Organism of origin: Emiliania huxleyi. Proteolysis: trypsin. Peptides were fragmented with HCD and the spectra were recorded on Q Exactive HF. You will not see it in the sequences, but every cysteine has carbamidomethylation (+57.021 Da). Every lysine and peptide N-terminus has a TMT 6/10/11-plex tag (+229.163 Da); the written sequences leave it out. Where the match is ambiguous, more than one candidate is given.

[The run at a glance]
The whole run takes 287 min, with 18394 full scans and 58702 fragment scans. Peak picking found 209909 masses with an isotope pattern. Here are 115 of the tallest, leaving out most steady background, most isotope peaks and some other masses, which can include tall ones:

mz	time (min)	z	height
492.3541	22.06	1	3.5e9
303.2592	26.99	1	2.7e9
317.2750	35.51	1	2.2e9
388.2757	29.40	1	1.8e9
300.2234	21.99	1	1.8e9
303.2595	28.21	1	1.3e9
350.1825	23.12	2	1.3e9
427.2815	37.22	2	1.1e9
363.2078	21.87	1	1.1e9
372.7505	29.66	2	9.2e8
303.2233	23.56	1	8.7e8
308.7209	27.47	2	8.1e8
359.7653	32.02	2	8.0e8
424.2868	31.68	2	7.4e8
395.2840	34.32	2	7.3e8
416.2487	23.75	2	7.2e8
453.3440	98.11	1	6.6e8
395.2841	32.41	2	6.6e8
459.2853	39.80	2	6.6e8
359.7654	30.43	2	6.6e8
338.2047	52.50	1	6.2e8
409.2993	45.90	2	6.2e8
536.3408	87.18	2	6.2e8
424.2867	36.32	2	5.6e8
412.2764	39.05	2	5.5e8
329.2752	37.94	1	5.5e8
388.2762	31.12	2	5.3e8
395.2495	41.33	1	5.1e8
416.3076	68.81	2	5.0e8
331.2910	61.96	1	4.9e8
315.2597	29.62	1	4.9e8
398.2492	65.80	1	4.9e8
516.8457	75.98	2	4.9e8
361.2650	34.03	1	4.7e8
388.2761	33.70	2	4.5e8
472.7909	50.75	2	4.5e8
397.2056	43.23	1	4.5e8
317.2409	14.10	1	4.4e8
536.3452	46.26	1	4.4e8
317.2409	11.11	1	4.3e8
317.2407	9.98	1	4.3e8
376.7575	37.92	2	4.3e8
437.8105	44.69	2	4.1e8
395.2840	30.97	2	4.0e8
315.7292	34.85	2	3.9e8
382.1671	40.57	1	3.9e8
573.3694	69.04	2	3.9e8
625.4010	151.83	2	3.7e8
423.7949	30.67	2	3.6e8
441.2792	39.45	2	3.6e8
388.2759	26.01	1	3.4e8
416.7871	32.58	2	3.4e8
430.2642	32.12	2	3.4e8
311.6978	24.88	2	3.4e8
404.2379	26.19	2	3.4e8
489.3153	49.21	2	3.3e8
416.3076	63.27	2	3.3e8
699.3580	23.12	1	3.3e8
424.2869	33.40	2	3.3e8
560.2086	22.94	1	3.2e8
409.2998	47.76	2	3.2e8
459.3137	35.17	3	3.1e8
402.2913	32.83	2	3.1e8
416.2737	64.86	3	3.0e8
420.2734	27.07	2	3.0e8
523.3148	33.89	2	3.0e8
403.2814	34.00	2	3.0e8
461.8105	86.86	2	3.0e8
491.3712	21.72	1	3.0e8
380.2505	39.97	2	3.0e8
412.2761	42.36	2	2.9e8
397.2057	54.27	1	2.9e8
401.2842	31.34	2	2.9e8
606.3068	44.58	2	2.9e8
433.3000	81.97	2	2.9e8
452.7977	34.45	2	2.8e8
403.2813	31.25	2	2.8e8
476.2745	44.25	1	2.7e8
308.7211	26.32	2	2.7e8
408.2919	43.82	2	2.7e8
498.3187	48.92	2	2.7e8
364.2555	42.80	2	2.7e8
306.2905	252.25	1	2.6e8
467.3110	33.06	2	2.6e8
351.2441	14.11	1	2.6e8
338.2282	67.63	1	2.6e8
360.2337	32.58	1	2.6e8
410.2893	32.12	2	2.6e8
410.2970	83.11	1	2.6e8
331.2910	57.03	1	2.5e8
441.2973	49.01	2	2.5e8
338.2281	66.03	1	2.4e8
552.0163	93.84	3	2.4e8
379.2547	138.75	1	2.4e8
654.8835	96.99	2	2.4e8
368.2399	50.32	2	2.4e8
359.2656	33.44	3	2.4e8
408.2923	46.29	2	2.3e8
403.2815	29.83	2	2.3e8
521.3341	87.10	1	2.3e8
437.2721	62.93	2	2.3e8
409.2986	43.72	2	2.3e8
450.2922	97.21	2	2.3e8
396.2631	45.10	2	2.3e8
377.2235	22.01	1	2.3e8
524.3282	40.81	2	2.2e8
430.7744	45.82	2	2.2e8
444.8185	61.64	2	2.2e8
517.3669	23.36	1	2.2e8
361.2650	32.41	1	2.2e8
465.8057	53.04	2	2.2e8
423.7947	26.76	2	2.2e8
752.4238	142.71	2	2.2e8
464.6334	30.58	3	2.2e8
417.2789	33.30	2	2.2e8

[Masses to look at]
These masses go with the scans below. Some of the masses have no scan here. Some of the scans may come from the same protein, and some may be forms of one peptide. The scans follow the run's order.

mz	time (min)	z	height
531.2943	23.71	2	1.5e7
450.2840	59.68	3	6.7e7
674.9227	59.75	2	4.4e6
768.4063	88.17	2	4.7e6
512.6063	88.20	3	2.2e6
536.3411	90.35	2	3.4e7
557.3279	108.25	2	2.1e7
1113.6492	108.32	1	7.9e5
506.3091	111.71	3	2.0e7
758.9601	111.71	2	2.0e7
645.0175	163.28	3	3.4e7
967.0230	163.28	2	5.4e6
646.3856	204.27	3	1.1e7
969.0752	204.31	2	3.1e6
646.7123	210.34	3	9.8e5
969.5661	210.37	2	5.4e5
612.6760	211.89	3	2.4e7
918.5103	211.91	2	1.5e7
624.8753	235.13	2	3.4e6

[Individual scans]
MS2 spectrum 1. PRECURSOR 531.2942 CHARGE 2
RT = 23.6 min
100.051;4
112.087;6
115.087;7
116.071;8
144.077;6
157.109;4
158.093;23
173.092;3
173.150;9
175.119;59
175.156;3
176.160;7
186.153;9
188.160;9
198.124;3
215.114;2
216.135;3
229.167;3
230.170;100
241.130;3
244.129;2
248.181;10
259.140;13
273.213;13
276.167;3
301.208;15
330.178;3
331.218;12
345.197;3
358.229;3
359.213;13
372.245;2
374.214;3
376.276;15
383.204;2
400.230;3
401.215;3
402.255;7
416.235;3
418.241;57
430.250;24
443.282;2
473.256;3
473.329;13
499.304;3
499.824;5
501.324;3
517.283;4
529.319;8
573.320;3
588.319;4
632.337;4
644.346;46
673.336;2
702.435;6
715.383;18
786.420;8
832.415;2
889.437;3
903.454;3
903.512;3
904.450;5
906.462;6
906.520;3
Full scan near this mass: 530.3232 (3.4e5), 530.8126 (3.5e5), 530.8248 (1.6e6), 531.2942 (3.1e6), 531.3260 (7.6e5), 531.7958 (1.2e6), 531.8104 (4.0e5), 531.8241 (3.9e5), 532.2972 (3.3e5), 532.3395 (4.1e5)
Peak identities:
ion	m/z
y_1	175.119
y_2	276.167
y_4	418.241
y_6	632.337
b_1	301.208
b_2	430.250
b_3	529.319
b_4	644.346
b_5	715.383
b_6	786.420
y_1-H2O	157.109
y_1-NH3	158.093
y_2-NH3	259.140
y_3-NH3	330.178
y_4-H2O	400.230
y_4-NH3	401.215
a_1	273.213
a_2	402.255
a_3	501.324
AT internal	173.092
AAT internal	244.129
imm(R-NH3)	112.087
whole tag	230.170
Peptide call: AEVDAATR, probability 0.99
Protein: Vacuolar proton pump subunit B (ATPVB, R1ESF0)

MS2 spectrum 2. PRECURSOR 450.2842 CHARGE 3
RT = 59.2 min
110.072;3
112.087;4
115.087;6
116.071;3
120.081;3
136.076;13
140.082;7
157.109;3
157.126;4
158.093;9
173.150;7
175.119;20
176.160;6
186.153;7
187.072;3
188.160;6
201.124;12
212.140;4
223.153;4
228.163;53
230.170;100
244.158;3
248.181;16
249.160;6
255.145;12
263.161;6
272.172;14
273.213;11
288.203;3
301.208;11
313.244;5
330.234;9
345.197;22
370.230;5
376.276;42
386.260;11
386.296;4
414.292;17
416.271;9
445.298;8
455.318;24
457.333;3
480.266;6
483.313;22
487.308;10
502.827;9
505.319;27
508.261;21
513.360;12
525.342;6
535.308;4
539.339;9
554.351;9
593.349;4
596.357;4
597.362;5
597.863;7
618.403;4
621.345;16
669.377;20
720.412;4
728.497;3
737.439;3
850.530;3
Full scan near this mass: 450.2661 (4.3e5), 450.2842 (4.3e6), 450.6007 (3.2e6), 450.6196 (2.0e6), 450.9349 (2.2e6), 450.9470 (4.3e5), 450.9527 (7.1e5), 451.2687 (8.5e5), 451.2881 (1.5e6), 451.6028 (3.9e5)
Peak identities:
ion	m/z
y_1	175.119
y_2	272.172
y_4	728.497
y_6++	502.827
b_1	345.197
b_2	508.261
b_3	621.345
b_4	720.412
b_5++	539.339
y_1-H2O	157.109
y_1-NH3	158.093
y_2-NH3	255.145
a_2	480.266
a_3	593.349
imm(R-NH3)	112.087
imm(Y)	136.076
whole tag	230.170
Peptide call: DYIVKPR, probability 0.99
Protein: Vacuolar proton pump subunit B (ATPVB, R1ESF0)

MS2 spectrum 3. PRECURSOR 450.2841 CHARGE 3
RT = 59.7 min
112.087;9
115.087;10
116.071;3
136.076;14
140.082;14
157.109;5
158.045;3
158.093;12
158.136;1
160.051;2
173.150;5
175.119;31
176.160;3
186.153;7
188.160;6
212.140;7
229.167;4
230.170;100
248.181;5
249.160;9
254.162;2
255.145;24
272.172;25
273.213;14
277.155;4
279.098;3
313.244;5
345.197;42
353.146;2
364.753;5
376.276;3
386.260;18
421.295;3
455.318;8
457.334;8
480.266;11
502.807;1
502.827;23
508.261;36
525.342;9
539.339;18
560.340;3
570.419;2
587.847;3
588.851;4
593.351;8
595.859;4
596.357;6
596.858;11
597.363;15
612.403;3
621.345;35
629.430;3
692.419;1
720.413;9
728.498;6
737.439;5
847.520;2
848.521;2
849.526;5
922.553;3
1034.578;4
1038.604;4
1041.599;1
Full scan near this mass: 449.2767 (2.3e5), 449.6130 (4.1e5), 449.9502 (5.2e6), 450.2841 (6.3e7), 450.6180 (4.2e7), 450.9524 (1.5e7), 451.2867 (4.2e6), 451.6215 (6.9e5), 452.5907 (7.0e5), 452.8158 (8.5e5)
Same precursor as scan 2. The peaks in common include scan 2's b_2, b_3, b_4, b_5++, y_1, y_2, y_4 and y_6++.
Peak identities:
ion	m/z
y_1	175.119
y_2	272.172
y_3	629.430
y_4	728.498
y_4++	364.753
y_5++	421.295
y_6++	502.827
b_1	345.197
b_2	508.261
b_3	621.345
b_4	720.413
b_5++	539.339
y_1-H2O	157.109
y_1-NH3	158.093
y_2-H2O	254.162
y_2-NH3	255.145
y_3-NH3	612.403
a_2	480.266
a_3	593.351
a_4	692.419
YI-CO internal	249.160
YI internal	277.155
KP internal	455.318
VK internal	457.334
IVK internal	570.419
imm(R-NH3)	112.087
imm(Y)	136.076
whole tag	230.170
Peptide call: DYIVKPR, probability 0.99
Protein: Vacuolar proton pump subunit B (ATPVB, R1ESF0)

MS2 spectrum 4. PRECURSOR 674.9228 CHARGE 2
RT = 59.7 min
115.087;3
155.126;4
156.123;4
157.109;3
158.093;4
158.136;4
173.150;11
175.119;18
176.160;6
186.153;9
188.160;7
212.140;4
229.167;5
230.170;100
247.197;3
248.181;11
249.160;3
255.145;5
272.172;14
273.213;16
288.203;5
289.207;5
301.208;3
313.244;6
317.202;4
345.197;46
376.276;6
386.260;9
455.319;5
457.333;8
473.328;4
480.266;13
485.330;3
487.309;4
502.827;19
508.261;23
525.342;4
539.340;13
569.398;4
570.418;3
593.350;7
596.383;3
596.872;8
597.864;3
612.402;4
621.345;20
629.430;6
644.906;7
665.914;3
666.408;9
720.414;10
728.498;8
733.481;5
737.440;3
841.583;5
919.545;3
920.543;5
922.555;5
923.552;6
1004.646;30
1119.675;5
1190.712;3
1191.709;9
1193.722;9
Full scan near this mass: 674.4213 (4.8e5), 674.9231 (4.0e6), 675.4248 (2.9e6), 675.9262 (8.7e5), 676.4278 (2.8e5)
Same neutral mass as scan 2, at another charge. Recurring here: that scan's b_2, b_3, b_4, b_5++, y_1, y_2, y_4 and y_6++.
Peak identities:
ion	m/z
y_1	175.119
y_2	272.172
y_3	629.430
y_4	728.498
y_5	841.583
y_6	1004.646
y_6++	502.827
b_1	345.197
b_2	508.261
b_3	621.345
b_4	720.414
b_5++	539.340
y_1-H2O	157.109
y_1-NH3	158.093
y_2-NH3	255.145
y_3-NH3	612.402
a_1	317.202
a_2	480.266
a_3	593.350
precursor-H2O++	665.914
precursor-NH3++	666.408
KP internal	455.319
VK internal	457.333
IVK internal	570.418
YIVK internal	733.481
whole tag	230.170
Peptide call: DYIVKPR, probability 0.99
Protein: Vacuolar proton pump subunit B (ATPVB, R1ESF0)

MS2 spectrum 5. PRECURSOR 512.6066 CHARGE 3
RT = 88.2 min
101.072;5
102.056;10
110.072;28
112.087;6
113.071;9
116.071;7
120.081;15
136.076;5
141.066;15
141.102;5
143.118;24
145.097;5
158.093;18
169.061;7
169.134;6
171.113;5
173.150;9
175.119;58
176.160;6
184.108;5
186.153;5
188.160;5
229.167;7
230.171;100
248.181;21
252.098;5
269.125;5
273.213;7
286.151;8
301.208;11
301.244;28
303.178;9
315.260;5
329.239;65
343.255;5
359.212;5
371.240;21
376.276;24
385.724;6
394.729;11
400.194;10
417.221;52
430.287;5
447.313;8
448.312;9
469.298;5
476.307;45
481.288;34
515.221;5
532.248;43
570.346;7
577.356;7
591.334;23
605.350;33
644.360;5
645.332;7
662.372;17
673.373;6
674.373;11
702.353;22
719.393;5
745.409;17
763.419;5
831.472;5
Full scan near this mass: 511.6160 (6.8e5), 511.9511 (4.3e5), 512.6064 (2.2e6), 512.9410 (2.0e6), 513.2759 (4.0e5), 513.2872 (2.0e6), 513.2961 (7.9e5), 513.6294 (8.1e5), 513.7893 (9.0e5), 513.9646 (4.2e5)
Peak identities:
ion	m/z
y_1	175.119
y_2	303.178
y_3	417.221
y_4	532.248
y_5	645.332
y_6	702.353
b_1	329.239
b_2	476.307
b_3	605.350
b_4	662.372
b_5	763.419
y_1-NH3	158.093
y_2-NH3	286.151
y_3-NH3	400.194
y_4-NH3	515.221
b_4-H2O	644.360
b_5-H2O	745.409
a_1	301.244
a_2	448.312
a_3	577.356
GI-CO internal	143.118
GI internal	171.113
imm(Q)	101.072
imm(E)	102.056
imm(R-NH3)	112.087
imm(F)	120.081
whole tag	230.171
Peptide call: VFEGTAGIDNQR, probability 0.99
Protein: Vacuolar proton pump subunit B (ATPVB, R1ESF0)

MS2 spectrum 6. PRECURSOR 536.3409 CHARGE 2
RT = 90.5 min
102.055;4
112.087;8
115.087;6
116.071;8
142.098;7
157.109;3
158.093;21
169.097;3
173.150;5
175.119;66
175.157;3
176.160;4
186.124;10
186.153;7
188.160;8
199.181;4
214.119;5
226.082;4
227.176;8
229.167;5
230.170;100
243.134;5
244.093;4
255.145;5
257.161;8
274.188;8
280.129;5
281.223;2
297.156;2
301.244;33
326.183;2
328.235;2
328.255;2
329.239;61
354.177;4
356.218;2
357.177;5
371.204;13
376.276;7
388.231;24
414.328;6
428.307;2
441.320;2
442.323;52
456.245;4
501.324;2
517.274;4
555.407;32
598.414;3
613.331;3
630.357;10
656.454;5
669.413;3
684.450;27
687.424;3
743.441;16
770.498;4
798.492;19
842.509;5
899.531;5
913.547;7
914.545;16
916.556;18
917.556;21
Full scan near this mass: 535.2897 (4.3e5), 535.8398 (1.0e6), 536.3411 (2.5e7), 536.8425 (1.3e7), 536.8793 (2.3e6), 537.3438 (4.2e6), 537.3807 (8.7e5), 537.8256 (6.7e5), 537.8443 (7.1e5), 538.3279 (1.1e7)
Peak identities:
ion	m/z
y_1	175.119
y_2	274.188
y_3	388.231
y_4	517.274
y_5	630.357
y_6	743.441
b_1	329.239
b_2	442.323
b_3	555.407
b_4	684.450
b_5	798.492
y_1-H2O	157.109
y_1-NH3	158.093
y_2-NH3	257.161
y_3-NH3	371.204
y_5-NH3	613.331
a_1	301.244
a_2	414.328
a_4	656.454
a_5	770.498
NV-CO internal	186.124
IL-CO internal	199.181
NV internal	214.119
EN-H2O internal	226.082
IL internal	227.176
LE internal	243.134
EN internal	244.093
ILE internal	356.218
LEN internal	357.177
LENV internal	456.245
imm(E)	102.055
imm(R-NH3)	112.087
whole tag	230.170
Peptide call: VILENVR, probability 0.99
Protein: Vacuolar proton pump subunit B (ATPVB, R1ESF0)

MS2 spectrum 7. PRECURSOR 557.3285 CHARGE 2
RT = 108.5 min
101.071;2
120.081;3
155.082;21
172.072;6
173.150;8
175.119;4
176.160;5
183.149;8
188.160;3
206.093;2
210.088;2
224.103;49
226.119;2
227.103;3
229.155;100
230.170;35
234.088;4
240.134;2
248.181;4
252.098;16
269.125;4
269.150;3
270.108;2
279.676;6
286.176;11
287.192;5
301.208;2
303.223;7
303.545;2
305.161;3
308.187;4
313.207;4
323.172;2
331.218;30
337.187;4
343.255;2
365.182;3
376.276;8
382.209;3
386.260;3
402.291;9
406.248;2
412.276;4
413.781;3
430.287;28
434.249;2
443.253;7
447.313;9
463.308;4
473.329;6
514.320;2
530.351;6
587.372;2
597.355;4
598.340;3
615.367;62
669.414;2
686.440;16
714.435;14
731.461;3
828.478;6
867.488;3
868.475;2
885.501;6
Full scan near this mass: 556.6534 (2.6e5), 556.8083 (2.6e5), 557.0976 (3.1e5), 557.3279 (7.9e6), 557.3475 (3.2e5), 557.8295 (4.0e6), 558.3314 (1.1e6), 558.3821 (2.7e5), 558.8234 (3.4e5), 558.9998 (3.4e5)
Peak identities:
ion	m/z
y_2	229.155
y_3	286.176
b_1	331.218
b_2	430.287
b_4	615.367
b_5	714.435
b_6	828.478
b_7	885.501
y_4-H2O	382.209
b_2-H2O	412.276
b_4-H2O	597.355
b_4-NH3	598.340
b_7-H2O	867.488
b_7-NH3	868.475
a_1	303.223
a_2	402.291
a_3	530.351
a_4	587.372
a_5	686.440
GP internal	155.082
NG internal	172.072
NGP internal	269.125
imm(Q)	101.071
whole tag	230.170
Peptide call: TVQGVNGPL, probability 0.99
Protein: Vacuolar proton pump subunit B (ATPVB, R1ESF0)

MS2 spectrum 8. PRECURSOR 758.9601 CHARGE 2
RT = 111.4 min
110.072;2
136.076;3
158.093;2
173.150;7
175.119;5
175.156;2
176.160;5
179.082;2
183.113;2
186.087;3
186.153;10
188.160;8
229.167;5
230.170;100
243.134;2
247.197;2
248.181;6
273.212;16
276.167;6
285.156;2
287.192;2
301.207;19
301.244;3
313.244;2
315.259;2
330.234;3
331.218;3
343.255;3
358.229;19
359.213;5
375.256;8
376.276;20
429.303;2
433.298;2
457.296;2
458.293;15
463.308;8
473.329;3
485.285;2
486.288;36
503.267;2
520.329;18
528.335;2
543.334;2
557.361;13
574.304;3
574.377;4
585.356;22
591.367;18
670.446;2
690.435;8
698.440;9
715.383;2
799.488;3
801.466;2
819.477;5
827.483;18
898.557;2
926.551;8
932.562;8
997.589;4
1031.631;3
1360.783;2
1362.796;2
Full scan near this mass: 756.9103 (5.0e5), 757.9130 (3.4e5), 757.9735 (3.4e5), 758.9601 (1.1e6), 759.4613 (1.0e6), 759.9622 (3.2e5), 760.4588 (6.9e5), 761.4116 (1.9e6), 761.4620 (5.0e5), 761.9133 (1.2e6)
Peak identities:
ion	m/z
y_1	376.276
y_2	463.308
y_3	520.329
y_4	591.367
y_5	690.435
y_6	819.477
y_7	932.562
y_8	1031.631
b_1	301.207
b_2	358.229
b_3	486.288
b_4	585.356
b_5	698.440
b_6	827.483
b_7	926.551
b_8	997.589
y_6-H2O	801.466
a_1	273.212
a_2	330.234
a_3	458.293
a_4	557.361
a_5	670.446
a_6	799.488
a_7	898.557
GQ-CO internal	158.093
GQ internal	186.087
LE internal	243.134
GQV internal	285.156
whole tag	230.170
Peptide call: AGQVLEVAGSK, probability 0.99
Protein: Vacuolar proton pump subunit B (ATPVB, R1ESF0)

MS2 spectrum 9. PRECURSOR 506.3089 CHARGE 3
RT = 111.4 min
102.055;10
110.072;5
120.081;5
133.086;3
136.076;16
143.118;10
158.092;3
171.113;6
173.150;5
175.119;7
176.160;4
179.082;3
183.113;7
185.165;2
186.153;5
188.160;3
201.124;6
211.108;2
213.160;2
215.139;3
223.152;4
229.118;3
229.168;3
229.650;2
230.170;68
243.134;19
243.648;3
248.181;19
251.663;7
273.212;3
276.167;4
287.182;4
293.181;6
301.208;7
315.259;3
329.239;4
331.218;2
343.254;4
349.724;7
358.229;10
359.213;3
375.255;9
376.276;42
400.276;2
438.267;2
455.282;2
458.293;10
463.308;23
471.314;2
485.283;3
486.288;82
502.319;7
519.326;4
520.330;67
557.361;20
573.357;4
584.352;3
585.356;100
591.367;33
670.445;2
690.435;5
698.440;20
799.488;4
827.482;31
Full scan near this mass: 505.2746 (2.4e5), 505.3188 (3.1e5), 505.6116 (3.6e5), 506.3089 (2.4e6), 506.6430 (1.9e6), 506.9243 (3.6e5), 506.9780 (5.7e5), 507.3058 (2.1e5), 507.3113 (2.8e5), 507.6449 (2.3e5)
The same neutral mass as scan 8, in a different charge state and at about the same time. The peaks in common include that scan's b_4, b_5, b_6, y_1, y_2, y_3, y_4 and y_5.
Peak identities:
ion	m/z
y_1	376.276
y_2	463.308
y_3	520.330
y_4	591.367
y_5	690.435
b_1	301.208
b_2	358.229
b_3	486.288
b_4	585.356
b_5	698.440
b_6	827.482
y_2-H2O++	223.152
y_3-H2O	502.319
y_3-H2O++	251.663
y_4-H2O	573.357
y_4-H2O++	287.182
a_1	273.212
a_3	458.293
a_4	557.361
a_5	670.445
a_6	799.488
VA-CO internal	143.118
VA internal	171.113
VL-CO internal	185.165
EV-CO internal	201.124
EV-H2O internal	211.108
VL internal	213.160
LE-CO internal	215.139
EV internal	229.118
LE internal	243.134
imm(E)	102.055
whole tag	230.170
Peptide call: AGQVLEVAGSK, probability 0.99
Protein: Vacuolar proton pump subunit B (ATPVB, R1ESF0)

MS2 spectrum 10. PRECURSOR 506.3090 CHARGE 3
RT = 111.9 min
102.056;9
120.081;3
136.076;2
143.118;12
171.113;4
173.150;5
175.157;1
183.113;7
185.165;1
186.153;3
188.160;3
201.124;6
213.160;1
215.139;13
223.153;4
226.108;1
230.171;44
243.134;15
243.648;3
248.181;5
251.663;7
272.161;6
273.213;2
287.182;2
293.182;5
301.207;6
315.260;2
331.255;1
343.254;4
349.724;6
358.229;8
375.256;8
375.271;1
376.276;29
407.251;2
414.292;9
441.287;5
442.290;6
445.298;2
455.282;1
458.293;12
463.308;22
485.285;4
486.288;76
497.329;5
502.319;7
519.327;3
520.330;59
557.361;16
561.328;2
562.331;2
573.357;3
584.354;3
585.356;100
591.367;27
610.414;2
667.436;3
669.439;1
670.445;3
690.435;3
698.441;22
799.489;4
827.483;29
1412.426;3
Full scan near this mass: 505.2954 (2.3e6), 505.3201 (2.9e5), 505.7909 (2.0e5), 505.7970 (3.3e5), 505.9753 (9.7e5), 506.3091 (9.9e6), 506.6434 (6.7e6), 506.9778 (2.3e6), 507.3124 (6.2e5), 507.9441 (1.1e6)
Same precursor as scan 9. Shared peaks include scan 9's b_4, b_5, b_6, y_1, y_2, y_3, y_4 and y_5.
Peak identities:
ion	m/z
y_1	376.276
y_2	463.308
y_3	520.330
y_4	591.367
y_5	690.435
b_1	301.207
b_2	358.229
b_3	486.288
b_4	585.356
b_5	698.441
b_6	827.483
y_2-H2O	445.298
y_2-H2O++	223.153
y_3-H2O	502.319
y_3-H2O++	251.663
y_4-H2O	573.357
y_4-H2O++	287.182
a_1	273.213
a_3	458.293
a_4	557.361
a_5	670.445
a_6	799.489
VA-CO internal	143.118
VA internal	171.113
VL-CO internal	185.165
VL internal	213.160
LE-CO internal	215.139
LE internal	243.134
imm(E)	102.056
whole tag	230.171
Peptide call: AGQVLEVAGSK, probability 0.99
Protein: Vacuolar proton pump subunit B (ATPVB, R1ESF0)

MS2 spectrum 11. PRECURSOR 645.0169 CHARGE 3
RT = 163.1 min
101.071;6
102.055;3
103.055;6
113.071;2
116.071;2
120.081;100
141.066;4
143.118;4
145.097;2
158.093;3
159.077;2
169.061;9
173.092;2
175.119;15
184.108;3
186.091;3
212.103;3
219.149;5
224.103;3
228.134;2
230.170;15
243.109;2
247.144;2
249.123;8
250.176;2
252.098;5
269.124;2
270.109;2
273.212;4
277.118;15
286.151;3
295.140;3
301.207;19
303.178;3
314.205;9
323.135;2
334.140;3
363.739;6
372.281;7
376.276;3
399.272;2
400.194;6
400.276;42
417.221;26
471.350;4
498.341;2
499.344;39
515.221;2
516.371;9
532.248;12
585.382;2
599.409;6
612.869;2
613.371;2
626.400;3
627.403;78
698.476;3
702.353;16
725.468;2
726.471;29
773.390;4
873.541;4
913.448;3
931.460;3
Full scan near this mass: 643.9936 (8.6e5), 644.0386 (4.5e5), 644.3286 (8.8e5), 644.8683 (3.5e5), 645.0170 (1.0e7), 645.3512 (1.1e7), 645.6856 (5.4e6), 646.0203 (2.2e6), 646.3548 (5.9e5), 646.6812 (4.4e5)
Against scan 5, the neutral mass is about 397.23 Da heavier. Shared peaks include that scan's y_1, y_2, y_3, y_4 and y_6. Shifted by that mass: that scan's b_1 to 726.471 (b_5 here), b_2 to 873.541 (b_6 here).
Peak identities:
ion	m/z
y_1	175.119
y_2	303.178
y_3	417.221
y_4	532.248
y_6	702.353
y_7	773.390
y_9	931.460
b_1	301.207
b_2	400.276
b_3	499.344
b_4	627.403
b_5	726.471
b_6	873.541
y_1-NH3	158.093
y_2-NH3	286.151
y_3-NH3	400.194
y_4-NH3	515.221
y_9-H2O	913.448
a_1	273.212
a_2	372.281
a_3	471.350
a_4	599.409
a_5	698.476
GT-H2O internal	141.066
TA-CO internal	145.097
GT internal	159.077
TA internal	173.092
VF-CO internal	219.149
VQ internal	228.134
NQ internal	243.109
VF internal	247.144
FE-CO internal	249.123
FE internal	277.118
FEG internal	334.140
imm(Q)	101.071
imm(E)	102.055
imm(F)	120.081
whole tag	230.170
Peptide call: AVVQVFEGTAGIDNQR, probability 0.99
Protein: Vacuolar proton pump subunit B (ATPVB, R1ESF0)

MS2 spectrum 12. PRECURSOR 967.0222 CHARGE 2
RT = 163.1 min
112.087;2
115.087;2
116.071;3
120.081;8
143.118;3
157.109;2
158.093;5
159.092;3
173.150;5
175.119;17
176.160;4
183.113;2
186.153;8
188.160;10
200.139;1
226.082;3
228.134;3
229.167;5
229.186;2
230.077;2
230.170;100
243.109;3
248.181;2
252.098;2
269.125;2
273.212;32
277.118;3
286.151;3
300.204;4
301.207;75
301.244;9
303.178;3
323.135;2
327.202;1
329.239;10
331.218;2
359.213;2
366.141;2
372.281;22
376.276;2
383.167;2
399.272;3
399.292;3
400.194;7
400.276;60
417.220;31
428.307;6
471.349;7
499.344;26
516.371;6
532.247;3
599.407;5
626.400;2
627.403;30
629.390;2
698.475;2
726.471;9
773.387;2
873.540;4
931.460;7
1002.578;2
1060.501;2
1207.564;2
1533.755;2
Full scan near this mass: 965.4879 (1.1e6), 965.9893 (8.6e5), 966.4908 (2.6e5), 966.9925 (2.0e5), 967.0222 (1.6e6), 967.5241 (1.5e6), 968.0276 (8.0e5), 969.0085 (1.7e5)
Same neutral mass as scan 11, in a different charge state and at about the same time. Recurring here: scan 11's b_5, b_6, y_1, y_2, y_3, y_4, y_7 and y_9.
Peak identities:
ion	m/z
y_1	175.119
y_2	303.178
y_3	417.220
y_4	532.247
y_7	773.387
y_9	931.460
y_10	1060.501
y_11	1207.564
y_14	1533.755
b_1	301.207
b_2	400.276
b_3	499.344
b_4	627.403
b_5	726.471
b_6	873.540
b_7	1002.578
y_1-H2O	157.109
y_1-NH3	158.093
y_2-NH3	286.151
y_3-NH3	400.194
a_1	273.212
a_2	372.281
a_3	471.349
a_4	599.407
a_5	698.475
VQ-CO internal	200.139
VQ internal	228.134
DN internal	230.077
NQ internal	243.109
FE internal	277.118
VVQ internal	327.202
imm(R-NH3)	112.087
imm(F)	120.081
whole tag	230.170
Peptide call: AVVQVFEGTAGIDNQR, probability 0.99
Protein: Vacuolar proton pump subunit B (ATPVB, R1ESF0)

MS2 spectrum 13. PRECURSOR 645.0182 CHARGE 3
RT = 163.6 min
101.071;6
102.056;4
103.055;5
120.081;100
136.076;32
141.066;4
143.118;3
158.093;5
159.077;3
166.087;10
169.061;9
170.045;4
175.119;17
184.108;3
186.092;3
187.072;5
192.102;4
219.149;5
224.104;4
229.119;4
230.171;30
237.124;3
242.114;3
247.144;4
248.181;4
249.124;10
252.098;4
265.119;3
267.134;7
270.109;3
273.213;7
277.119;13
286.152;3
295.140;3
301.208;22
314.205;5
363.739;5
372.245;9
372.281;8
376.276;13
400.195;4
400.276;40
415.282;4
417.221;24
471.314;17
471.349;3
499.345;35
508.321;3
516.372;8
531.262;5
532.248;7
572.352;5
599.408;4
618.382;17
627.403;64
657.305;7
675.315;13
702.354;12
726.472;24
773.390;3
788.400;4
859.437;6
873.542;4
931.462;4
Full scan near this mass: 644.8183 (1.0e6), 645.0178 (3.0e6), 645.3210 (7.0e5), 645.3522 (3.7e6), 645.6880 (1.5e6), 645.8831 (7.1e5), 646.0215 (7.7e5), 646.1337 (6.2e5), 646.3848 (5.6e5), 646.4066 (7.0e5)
The same neutral mass as scan 12, at another charge. Recurring here: scan 12's b_4, b_5, b_6, y_1, y_3, y_4, y_7 and y_9.
Peak identities:
ion	m/z
y_1	175.119
y_3	417.221
y_4	532.248
y_6	702.354
y_7	773.390
y_9	931.462
b_1	301.208
b_2	400.276
b_3	499.345
b_4	627.403
b_5	726.472
b_6	873.542
y_1-NH3	158.093
y_2-NH3	286.152
y_3-NH3	400.195
a_1	273.213
a_2	372.281
a_3	471.349
a_4	599.408
GT-H2O internal	141.066
GT internal	159.077
EG-H2O internal	169.061
EG internal	187.072
VF-CO internal	219.149
ID internal	229.119
VF internal	247.144
FE-CO internal	249.124
FE internal	277.119
imm(Q)	101.071
imm(E)	102.056
imm(F)	120.081
whole tag	230.171
Peptide call: AVVQVFEGTAGIDNQR, probability 0.99
Protein: Vacuolar proton pump subunit B (ATPVB, R1ESF0)

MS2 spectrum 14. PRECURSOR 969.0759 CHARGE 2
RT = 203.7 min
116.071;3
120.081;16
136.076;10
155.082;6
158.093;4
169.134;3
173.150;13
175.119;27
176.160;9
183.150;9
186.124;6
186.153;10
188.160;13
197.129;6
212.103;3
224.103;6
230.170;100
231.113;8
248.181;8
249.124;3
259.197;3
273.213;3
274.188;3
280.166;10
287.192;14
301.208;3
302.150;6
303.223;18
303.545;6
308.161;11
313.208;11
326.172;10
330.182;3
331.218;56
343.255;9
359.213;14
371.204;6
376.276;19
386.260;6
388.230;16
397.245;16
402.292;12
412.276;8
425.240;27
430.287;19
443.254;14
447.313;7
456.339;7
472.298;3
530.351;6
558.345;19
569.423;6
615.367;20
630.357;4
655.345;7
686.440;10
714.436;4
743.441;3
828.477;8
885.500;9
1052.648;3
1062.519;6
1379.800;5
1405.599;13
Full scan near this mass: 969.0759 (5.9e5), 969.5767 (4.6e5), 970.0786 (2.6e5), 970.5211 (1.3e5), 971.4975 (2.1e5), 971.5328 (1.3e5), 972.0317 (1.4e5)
Compared with scan 7, this peptide measures about 823.49 Da heavier. Shared peaks include scan 7's b_1, b_2, b_4, b_5, b_6 and b_7. Shifted by that mass: scan 7's y_2 to 1052.648 (y_9 here).
Peak identities:
ion	m/z
y_1	175.119
y_2	274.188
y_3	388.230
y_5	630.357
y_6	743.441
y_9	1052.648
y_13	1379.800
b_1	331.218
b_2	430.287
b_3	558.345
b_4	615.367
b_5	714.436
b_6	828.477
b_7	885.500
y_1-NH3	158.093
y_3-NH3	371.204
b_2-H2O	412.276
a_1	303.223
a_2	402.292
a_3	530.351
a_5	686.440
whole tag	230.170
Peptide call: TVQGVNGPLVILENVR, probability 0.99
Protein: Vacuolar proton pump subunit B (ATPVB, R1ESF0)

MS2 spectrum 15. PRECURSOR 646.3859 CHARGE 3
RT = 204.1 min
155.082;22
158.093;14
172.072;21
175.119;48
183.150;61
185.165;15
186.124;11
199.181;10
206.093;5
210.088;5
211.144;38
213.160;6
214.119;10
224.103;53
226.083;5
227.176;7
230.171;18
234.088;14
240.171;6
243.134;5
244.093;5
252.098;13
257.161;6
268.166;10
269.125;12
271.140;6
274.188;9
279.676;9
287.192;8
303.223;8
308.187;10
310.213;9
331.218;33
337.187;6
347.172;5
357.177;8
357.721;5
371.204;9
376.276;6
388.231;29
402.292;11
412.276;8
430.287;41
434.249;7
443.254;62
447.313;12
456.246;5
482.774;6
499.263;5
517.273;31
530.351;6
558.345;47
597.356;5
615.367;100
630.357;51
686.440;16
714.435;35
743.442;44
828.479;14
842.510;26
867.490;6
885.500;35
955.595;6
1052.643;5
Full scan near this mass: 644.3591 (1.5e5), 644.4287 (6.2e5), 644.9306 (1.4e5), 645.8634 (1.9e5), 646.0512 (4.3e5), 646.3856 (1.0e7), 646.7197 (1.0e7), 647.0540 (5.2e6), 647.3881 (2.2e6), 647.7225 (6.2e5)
Same neutral mass as scan 14, at another charge and at about the same time. Shared peaks include that scan's b_6, b_7, y_1, y_2, y_3, y_5, y_6 and y_9.
Peak identities:
ion	m/z
y_1	175.119
y_2	274.188
y_3	388.231
y_4	517.273
y_5	630.357
y_6	743.442
y_7	842.510
y_8	955.595
y_9	1052.643
b_1	331.218
b_2	430.287
b_3	558.345
b_4	615.367
b_5	714.435
b_6	828.479
b_7	885.500
y_1-NH3	158.093
y_2-NH3	257.161
y_3-NH3	371.204
y_4-H2O	499.263
b_2-H2O	412.276
b_4-H2O	597.356
b_7-H2O	867.490
a_1	303.223
a_2	402.292
a_3	530.351
a_5	686.440
GP internal	155.082
NG internal	172.072
PL-CO internal	183.150
LV-CO internal	185.165
VN-CO internal	186.124
IL-CO internal	199.181
PL internal	211.144
LV internal	213.160
VN internal	214.119
EN-H2O internal	226.083
IL internal	227.176
LE internal	243.134
EN internal	244.093
GPL internal	268.166
NGP internal	269.125
GVN internal	271.140
PLV internal	310.213
LEN internal	357.177
LENV internal	456.246
whole tag	230.171
Peptide call: TVQGVNGPLVILENVR, probability 0.99
Protein: Vacuolar proton pump subunit B (ATPVB, R1ESF0)

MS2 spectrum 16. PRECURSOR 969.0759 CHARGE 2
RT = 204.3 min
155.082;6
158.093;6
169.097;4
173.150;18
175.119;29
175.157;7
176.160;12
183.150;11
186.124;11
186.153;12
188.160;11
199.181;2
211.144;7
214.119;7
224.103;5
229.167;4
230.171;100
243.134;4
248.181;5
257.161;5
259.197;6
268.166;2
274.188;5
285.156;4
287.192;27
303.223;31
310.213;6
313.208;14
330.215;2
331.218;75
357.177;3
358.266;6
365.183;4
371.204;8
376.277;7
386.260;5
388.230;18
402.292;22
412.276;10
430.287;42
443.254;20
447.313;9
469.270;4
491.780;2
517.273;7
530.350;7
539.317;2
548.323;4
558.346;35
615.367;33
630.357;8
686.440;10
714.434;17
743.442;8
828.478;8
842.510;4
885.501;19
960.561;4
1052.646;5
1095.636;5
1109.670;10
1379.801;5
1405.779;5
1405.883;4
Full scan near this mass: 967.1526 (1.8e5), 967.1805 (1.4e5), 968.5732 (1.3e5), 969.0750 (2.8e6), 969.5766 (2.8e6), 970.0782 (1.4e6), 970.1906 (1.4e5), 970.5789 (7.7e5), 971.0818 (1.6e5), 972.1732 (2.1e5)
The same precursor as scan 14. Shared peaks include scan 14's b_7, y_1, y_2, y_3, y_5, y_6, y_9 and y_13.
Peak identities:
ion	m/z
y_1	175.119
y_2	274.188
y_3	388.230
y_4	517.273
y_5	630.357
y_6	743.442
y_7	842.510
y_9	1052.646
y_10	1109.670
y_13	1379.801
b_1	331.218
b_2	430.287
b_3	558.346
b_4	615.367
b_5	714.434
b_6	828.478
b_7	885.501
b_9	1095.636
y_1-NH3	158.093
y_2-NH3	257.161
y_3-NH3	371.204
b_2-H2O	412.276
a_1	303.223
a_2	402.292
a_3	530.350
a_5	686.440
precursor-NH3++	960.561
GP internal	155.082
PL-CO internal	183.150
VN-CO internal	186.124
PL internal	211.144
VN internal	214.119
LE internal	243.134
GPL internal	268.166
VQG internal	285.156
PLV internal	310.213
LEN internal	357.177
whole tag	230.171
Peptide call: TVQGVNGPLVILENVR, probability 0.99
Protein: Vacuolar proton pump subunit B (ATPVB, R1ESF0)

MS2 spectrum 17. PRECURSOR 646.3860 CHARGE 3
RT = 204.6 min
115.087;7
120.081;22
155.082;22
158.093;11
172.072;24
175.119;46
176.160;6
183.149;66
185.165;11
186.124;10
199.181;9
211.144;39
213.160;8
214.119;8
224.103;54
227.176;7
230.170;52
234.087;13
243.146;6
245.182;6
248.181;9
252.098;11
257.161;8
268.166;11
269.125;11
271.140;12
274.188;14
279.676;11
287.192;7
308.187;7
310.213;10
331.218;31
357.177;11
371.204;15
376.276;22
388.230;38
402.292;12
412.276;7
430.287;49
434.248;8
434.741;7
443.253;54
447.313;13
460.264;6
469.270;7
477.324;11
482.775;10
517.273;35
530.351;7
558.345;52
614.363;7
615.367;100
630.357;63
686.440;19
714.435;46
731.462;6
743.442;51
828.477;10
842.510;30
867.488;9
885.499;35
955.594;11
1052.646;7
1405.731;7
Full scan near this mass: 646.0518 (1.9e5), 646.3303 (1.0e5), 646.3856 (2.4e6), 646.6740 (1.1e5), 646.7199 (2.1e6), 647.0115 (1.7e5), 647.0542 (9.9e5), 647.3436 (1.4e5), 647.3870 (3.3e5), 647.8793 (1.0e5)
Same precursor as scan 15. The peaks in common include that scan's y_2, y_3, y_4, y_5, y_6, y_7, y_8 and y_9.
Peak identities:
ion	m/z
y_1	175.119
y_2	274.188
y_3	388.230
y_4	517.273
y_5	630.357
y_6	743.442
y_7	842.510
y_8	955.594
y_9	1052.646
b_1	331.218
b_2	430.287
b_3	558.345
b_4	615.367
b_5	714.435
b_6	828.477
b_7	885.499
y_1-NH3	158.093
y_2-NH3	257.161
y_3-NH3	371.204
b_2-H2O	412.276
b_7-H2O	867.488
a_2	402.292
a_3	530.351
a_5	686.440
GP internal	155.082
NG internal	172.072
PL-CO internal	183.149
LV-CO internal	185.165
VN-CO internal	186.124
IL-CO internal	199.181
PL internal	211.144
LV internal	213.160
VN internal	214.119
IL internal	227.176
GPL internal	268.166
NGP internal	269.125
GVN internal	271.140
PLV internal	310.213
LEN internal	357.177
whole tag	230.170
Peptide call: TVQGVNGPLVILENVR, probability 0.99
Protein: Vacuolar proton pump subunit B (ATPVB, R1ESF0)

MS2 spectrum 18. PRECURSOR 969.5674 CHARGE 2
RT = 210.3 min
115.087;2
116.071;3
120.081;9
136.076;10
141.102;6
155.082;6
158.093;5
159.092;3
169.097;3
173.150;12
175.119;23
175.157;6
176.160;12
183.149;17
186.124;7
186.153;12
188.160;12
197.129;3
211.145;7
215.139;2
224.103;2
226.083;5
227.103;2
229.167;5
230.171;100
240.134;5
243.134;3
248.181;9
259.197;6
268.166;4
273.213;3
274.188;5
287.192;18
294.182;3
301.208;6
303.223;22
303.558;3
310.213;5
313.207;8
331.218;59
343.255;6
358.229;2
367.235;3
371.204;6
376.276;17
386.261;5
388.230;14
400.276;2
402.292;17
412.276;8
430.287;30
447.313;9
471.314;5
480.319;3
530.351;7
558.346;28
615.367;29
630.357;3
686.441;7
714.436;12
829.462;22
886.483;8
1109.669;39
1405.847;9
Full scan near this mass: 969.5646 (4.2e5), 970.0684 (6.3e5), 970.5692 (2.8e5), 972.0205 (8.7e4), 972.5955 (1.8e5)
Compared with scan 14, this peptide measures about 0.98 Da heavier. Shared peaks include scan 14's b_2, b_3, b_4, b_5, y_1, y_2, y_3 and y_5. Moved by the same mass: scan 14's b_6 to 829.462, b_7 to 886.483.
Peak identities:
ion	m/z
y_1	175.119
y_2	274.188
y_3	388.230
y_5	630.357
y_10	1109.669
b_1	331.218
b_2	430.287
b_3	558.346
b_4	615.367
b_5	714.436
b_6	829.462
b_7	886.483
y_1-NH3	158.093
y_3-NH3	371.204
b_2-H2O	412.276
a_1	303.223
a_2	402.292
a_3	530.351
a_5	686.441
GP internal	155.082
PL-CO internal	183.149
PL internal	211.145
LE-CO internal	215.139
LE internal	243.134
GPL internal	268.166
PLV internal	310.213
GPLV internal	367.235
whole tag	230.171
Peptide call: TVQGVN(deam)GPLVILENVR, probability 0.99
Protein: Vacuolar proton pump subunit B (ATPVB, R1ESF0)

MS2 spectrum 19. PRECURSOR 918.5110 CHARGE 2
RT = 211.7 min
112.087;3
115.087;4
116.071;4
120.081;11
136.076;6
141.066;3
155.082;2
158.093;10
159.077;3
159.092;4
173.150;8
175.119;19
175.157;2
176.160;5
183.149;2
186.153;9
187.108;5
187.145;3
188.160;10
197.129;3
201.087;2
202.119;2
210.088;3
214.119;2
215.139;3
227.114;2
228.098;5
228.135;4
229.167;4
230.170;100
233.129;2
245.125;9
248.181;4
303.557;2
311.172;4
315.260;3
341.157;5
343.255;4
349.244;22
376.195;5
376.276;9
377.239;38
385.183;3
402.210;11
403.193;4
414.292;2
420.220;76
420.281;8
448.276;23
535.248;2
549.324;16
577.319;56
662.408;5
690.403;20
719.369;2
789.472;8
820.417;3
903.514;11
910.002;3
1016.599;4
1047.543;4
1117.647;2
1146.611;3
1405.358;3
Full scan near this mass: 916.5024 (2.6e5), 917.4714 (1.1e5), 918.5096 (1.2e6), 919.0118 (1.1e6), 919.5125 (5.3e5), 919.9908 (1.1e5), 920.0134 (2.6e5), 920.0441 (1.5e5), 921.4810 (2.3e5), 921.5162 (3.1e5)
Peak identities:
ion	m/z
y_1	175.119
y_4	420.220
y_5	535.248
y_7	719.369
y_8	820.417
y_10	1047.543
y_11	1146.611
b_1	377.239
b_2	448.276
b_3	577.319
b_4	690.403
b_5	789.472
b_6	903.514
b_7	1016.599
b_8	1117.647
y_1-NH3	158.093
y_2-NH3	245.125
y_4-H2O	402.210
y_4-NH3	403.193
a_1	349.244
a_2	420.281
a_3	549.324
a_4	662.408
precursor-NH3++	910.002
GT-H2O internal	141.066
GT internal	159.077
LT-CO internal	187.145
LT-H2O internal	197.129
AE internal	201.087
VN internal	214.119
LT internal	215.139
NL internal	228.135
imm(R-NH3)	112.087
imm(F)	120.081
whole tag	230.170
Peptide call: FAEIVNLTLADGTSR, probability 0.99
Protein: Vacuolar proton pump subunit B (ATPVB, R1ESF0)

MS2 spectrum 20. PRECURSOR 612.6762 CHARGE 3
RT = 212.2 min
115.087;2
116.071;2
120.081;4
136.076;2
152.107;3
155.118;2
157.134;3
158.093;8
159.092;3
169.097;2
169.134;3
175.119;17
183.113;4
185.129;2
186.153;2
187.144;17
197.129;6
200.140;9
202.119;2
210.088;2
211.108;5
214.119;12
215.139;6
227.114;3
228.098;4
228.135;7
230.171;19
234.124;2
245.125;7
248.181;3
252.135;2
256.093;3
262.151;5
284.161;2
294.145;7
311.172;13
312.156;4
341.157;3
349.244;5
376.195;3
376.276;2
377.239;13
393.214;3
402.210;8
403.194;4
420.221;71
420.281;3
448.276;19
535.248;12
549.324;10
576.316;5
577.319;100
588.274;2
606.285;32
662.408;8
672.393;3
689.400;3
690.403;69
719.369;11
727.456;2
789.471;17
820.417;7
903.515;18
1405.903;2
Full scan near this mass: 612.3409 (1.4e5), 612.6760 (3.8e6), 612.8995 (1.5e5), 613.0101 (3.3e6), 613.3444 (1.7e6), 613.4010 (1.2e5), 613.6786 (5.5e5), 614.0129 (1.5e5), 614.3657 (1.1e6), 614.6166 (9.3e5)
The same neutral mass as scan 19, at another charge. Recurring here: that scan's b_4, b_5, b_6, y_1, y_4, y_5, y_7 and y_8.
Peak identities:
ion	m/z
y_1	175.119
y_2	262.151
y_4	420.221
y_5	535.248
y_6	606.285
y_7	719.369
y_8	820.417
b_1	377.239
b_2	448.276
b_3	577.319
b_4	690.403
b_5	789.471
b_6	903.515
y_1-NH3	158.093
y_2-NH3	245.125
y_4-H2O	402.210
y_4-NH3	403.194
y_6-H2O	588.274
b_4-H2O	672.393
a_1	349.244
a_2	420.281
a_3	549.324
a_4	662.408
LA-CO internal	157.134
LA internal	185.129
LT-CO internal	187.144
LT-H2O internal	197.129
NL-CO internal	200.140
VN internal	214.119
LT internal	215.139
NL internal	228.135
imm(F)	120.081
whole tag	230.171
Peptide call: FAEIVNLTLADGTSR, probability 0.99
Protein: Vacuolar proton pump subunit B (ATPVB, R1ESF0)

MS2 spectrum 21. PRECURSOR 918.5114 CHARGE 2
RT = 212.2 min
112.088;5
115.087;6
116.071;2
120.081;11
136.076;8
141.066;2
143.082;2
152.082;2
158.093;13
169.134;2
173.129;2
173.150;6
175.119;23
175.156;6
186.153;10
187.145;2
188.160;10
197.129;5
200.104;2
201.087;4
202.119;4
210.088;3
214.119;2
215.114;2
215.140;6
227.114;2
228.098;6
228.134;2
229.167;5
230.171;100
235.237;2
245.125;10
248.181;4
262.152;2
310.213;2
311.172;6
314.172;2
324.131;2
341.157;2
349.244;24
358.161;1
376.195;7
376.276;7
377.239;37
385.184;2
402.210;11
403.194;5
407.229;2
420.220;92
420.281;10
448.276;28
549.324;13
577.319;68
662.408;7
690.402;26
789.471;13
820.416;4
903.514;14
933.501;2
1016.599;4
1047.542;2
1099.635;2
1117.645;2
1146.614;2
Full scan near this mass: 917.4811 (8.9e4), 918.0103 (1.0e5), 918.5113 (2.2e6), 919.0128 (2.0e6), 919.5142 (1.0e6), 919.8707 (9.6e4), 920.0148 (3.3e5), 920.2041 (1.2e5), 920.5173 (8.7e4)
Same precursor as scan 19. Recurring here: that scan's b_6, b_7, b_8, y_1, y_4, y_8, y_10 and y_11.
Peak identities:
ion	m/z
y_1	175.119
y_2	262.152
y_4	420.220
y_8	820.416
y_9	933.501
y_10	1047.542
y_11	1146.614
b_1	377.239
b_2	448.276
b_3	577.319
b_4	690.402
b_5	789.471
b_6	903.514
b_7	1016.599
b_8	1117.645
y_1-NH3	158.093
y_2-NH3	245.125
y_4-H2O	402.210
y_4-NH3	403.194
b_8-H2O	1099.635
a_1	349.244
a_2	420.281
a_3	549.324
a_4	662.408
LT-CO internal	187.145
LT-H2O internal	197.129
AE internal	201.087
VN internal	214.119
LT internal	215.140
NL internal	228.134
AEI internal	314.172
imm(R-NH3)	112.088
imm(F)	120.081
whole tag	230.171
Peptide call: FAEIVNLTLADGTSR, probability 0.99
Protein: Vacuolar proton pump subunit B (ATPVB, R1ESF0)

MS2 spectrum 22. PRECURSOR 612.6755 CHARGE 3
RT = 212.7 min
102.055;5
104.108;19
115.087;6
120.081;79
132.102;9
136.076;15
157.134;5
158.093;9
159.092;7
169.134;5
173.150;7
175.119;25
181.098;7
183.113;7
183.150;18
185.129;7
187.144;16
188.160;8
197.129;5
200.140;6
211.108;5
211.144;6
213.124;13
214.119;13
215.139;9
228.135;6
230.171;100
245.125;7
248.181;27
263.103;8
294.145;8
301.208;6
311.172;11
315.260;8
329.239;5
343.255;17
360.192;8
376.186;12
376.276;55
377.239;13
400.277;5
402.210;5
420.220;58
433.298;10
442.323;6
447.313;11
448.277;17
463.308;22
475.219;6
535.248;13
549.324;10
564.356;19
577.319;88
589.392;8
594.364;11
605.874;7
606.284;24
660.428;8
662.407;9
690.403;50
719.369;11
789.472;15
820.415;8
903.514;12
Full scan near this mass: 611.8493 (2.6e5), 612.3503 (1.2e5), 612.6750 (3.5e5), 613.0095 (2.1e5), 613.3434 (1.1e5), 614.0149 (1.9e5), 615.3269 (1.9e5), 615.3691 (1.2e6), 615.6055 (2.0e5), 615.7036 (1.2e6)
The same precursor as scan 20. The peaks in common include scan 20's b_5, b_6, y_1, y_4, y_5, y_6, y_7 and y_8.
Peak identities:
ion	m/z
y_1	175.119
y_4	420.220
y_5	535.248
y_6	606.284
y_7	719.369
y_7++	360.192
y_8	820.415
b_1	377.239
b_2	448.277
b_3	577.319
b_4	690.403
b_5	789.472
b_6	903.514
y_1-NH3	158.093
y_2-NH3	245.125
y_4-H2O	402.210
a_3	549.324
a_4	662.407
LA-CO internal	157.134
LA internal	185.129
LT-CO internal	187.144
LT-H2O internal	197.129
NL-CO internal	200.140
VN internal	214.119
LT internal	215.139
NL internal	228.135
imm(E)	102.055
imm(F)	120.081
whole tag	230.171
Peptide call: FAEIVNLTLADGTSR, probability 0.99
Protein: Vacuolar proton pump subunit B (ATPVB, R1ESF0)

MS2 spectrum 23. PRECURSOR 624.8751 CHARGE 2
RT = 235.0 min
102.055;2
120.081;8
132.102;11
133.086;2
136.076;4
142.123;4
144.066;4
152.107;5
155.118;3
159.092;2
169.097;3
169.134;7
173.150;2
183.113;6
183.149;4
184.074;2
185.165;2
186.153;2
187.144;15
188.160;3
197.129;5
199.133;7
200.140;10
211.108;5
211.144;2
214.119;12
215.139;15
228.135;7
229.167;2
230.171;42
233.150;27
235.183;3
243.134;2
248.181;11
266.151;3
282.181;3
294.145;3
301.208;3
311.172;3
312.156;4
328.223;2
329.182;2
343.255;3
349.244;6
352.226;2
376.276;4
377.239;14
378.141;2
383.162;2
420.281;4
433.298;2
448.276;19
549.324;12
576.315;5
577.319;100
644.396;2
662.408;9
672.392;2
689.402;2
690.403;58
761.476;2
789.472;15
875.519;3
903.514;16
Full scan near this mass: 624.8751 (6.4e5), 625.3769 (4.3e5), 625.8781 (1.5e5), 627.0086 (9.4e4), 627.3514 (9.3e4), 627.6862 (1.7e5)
Relative to scan 22, this peptide measures about 587.27 Da lighter. The peaks in common include scan 22's b_1, b_2, b_3, b_4, b_5 and b_6. Moved by the same mass: scan 22's y_7 to 132.102 (y_1 here), y_8 to 233.150 (y_2 here).
Peak identities:
ion	m/z
y_1	132.102
y_2	233.150
b_1	377.239
b_2	448.276
b_3	577.319
b_4	690.403
b_5	789.472
b_6	903.514
y_2-H2O	215.139
y_3-H2O	328.223
b_4-H2O	672.392
a_1	349.244
a_2	420.281
a_3	549.324
a_4	662.408
a_5	761.476
a_6	875.519
NL-CO internal	200.140
VN internal	214.119
NL internal	228.135
EI internal	243.134
NLT-H2O internal	311.172
NLT internal	329.182
imm(E)	102.055
imm(F)	120.081
whole tag	230.171
Peptide call: FAEIVNLTL, probability 0.99
Protein: Vacuolar proton pump subunit B (ATPVB, R1ESF0)

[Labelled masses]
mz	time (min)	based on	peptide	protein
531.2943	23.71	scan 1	AEVDAATR	ATPVB
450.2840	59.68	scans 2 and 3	DYIVKPR	ATPVB
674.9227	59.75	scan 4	DYIVKPR	ATPVB
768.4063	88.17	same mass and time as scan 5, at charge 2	VFEGTAGIDNQR	ATPVB
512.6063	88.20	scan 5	VFEGTAGIDNQR	ATPVB
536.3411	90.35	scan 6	VILENVR	ATPVB
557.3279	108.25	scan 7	TVQGVNGPL	ATPVB
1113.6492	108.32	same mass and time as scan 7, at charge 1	TVQGVNGPL	ATPVB
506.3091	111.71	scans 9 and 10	AGQVLEVAGSK	ATPVB
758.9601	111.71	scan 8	AGQVLEVAGSK	ATPVB
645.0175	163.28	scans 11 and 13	AVVQVFEGTAGIDNQR	ATPVB
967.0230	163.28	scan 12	AVVQVFEGTAGIDNQR	ATPVB
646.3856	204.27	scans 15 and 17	TVQGVNGPLVILENVR	ATPVB
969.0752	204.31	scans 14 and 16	TVQGVNGPLVILENVR	ATPVB
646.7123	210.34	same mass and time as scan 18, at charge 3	TVQGVN(deam)GPLVILENVR	ATPVB
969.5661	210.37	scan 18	TVQGVN(deam)GPLVILENVR	ATPVB
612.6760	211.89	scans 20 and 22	FAEIVNLTLADGTSR	ATPVB
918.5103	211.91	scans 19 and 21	FAEIVNLTLADGTSR	ATPVB
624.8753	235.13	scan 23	FAEIVNLTL	ATPVB

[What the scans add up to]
- Scans 1, 2, 3, 4, 5, 6, 7, 8, 9, 10, 11, 12, 13, 14, 15, 16, 17, 18, 19, 20, 21, 22 and 23: 10 peptides of Vacuolar proton pump subunit B (ATPVB, R1ESF0). These scans cover residues 4-18, 23-38 and 42-83 of its 484 residues.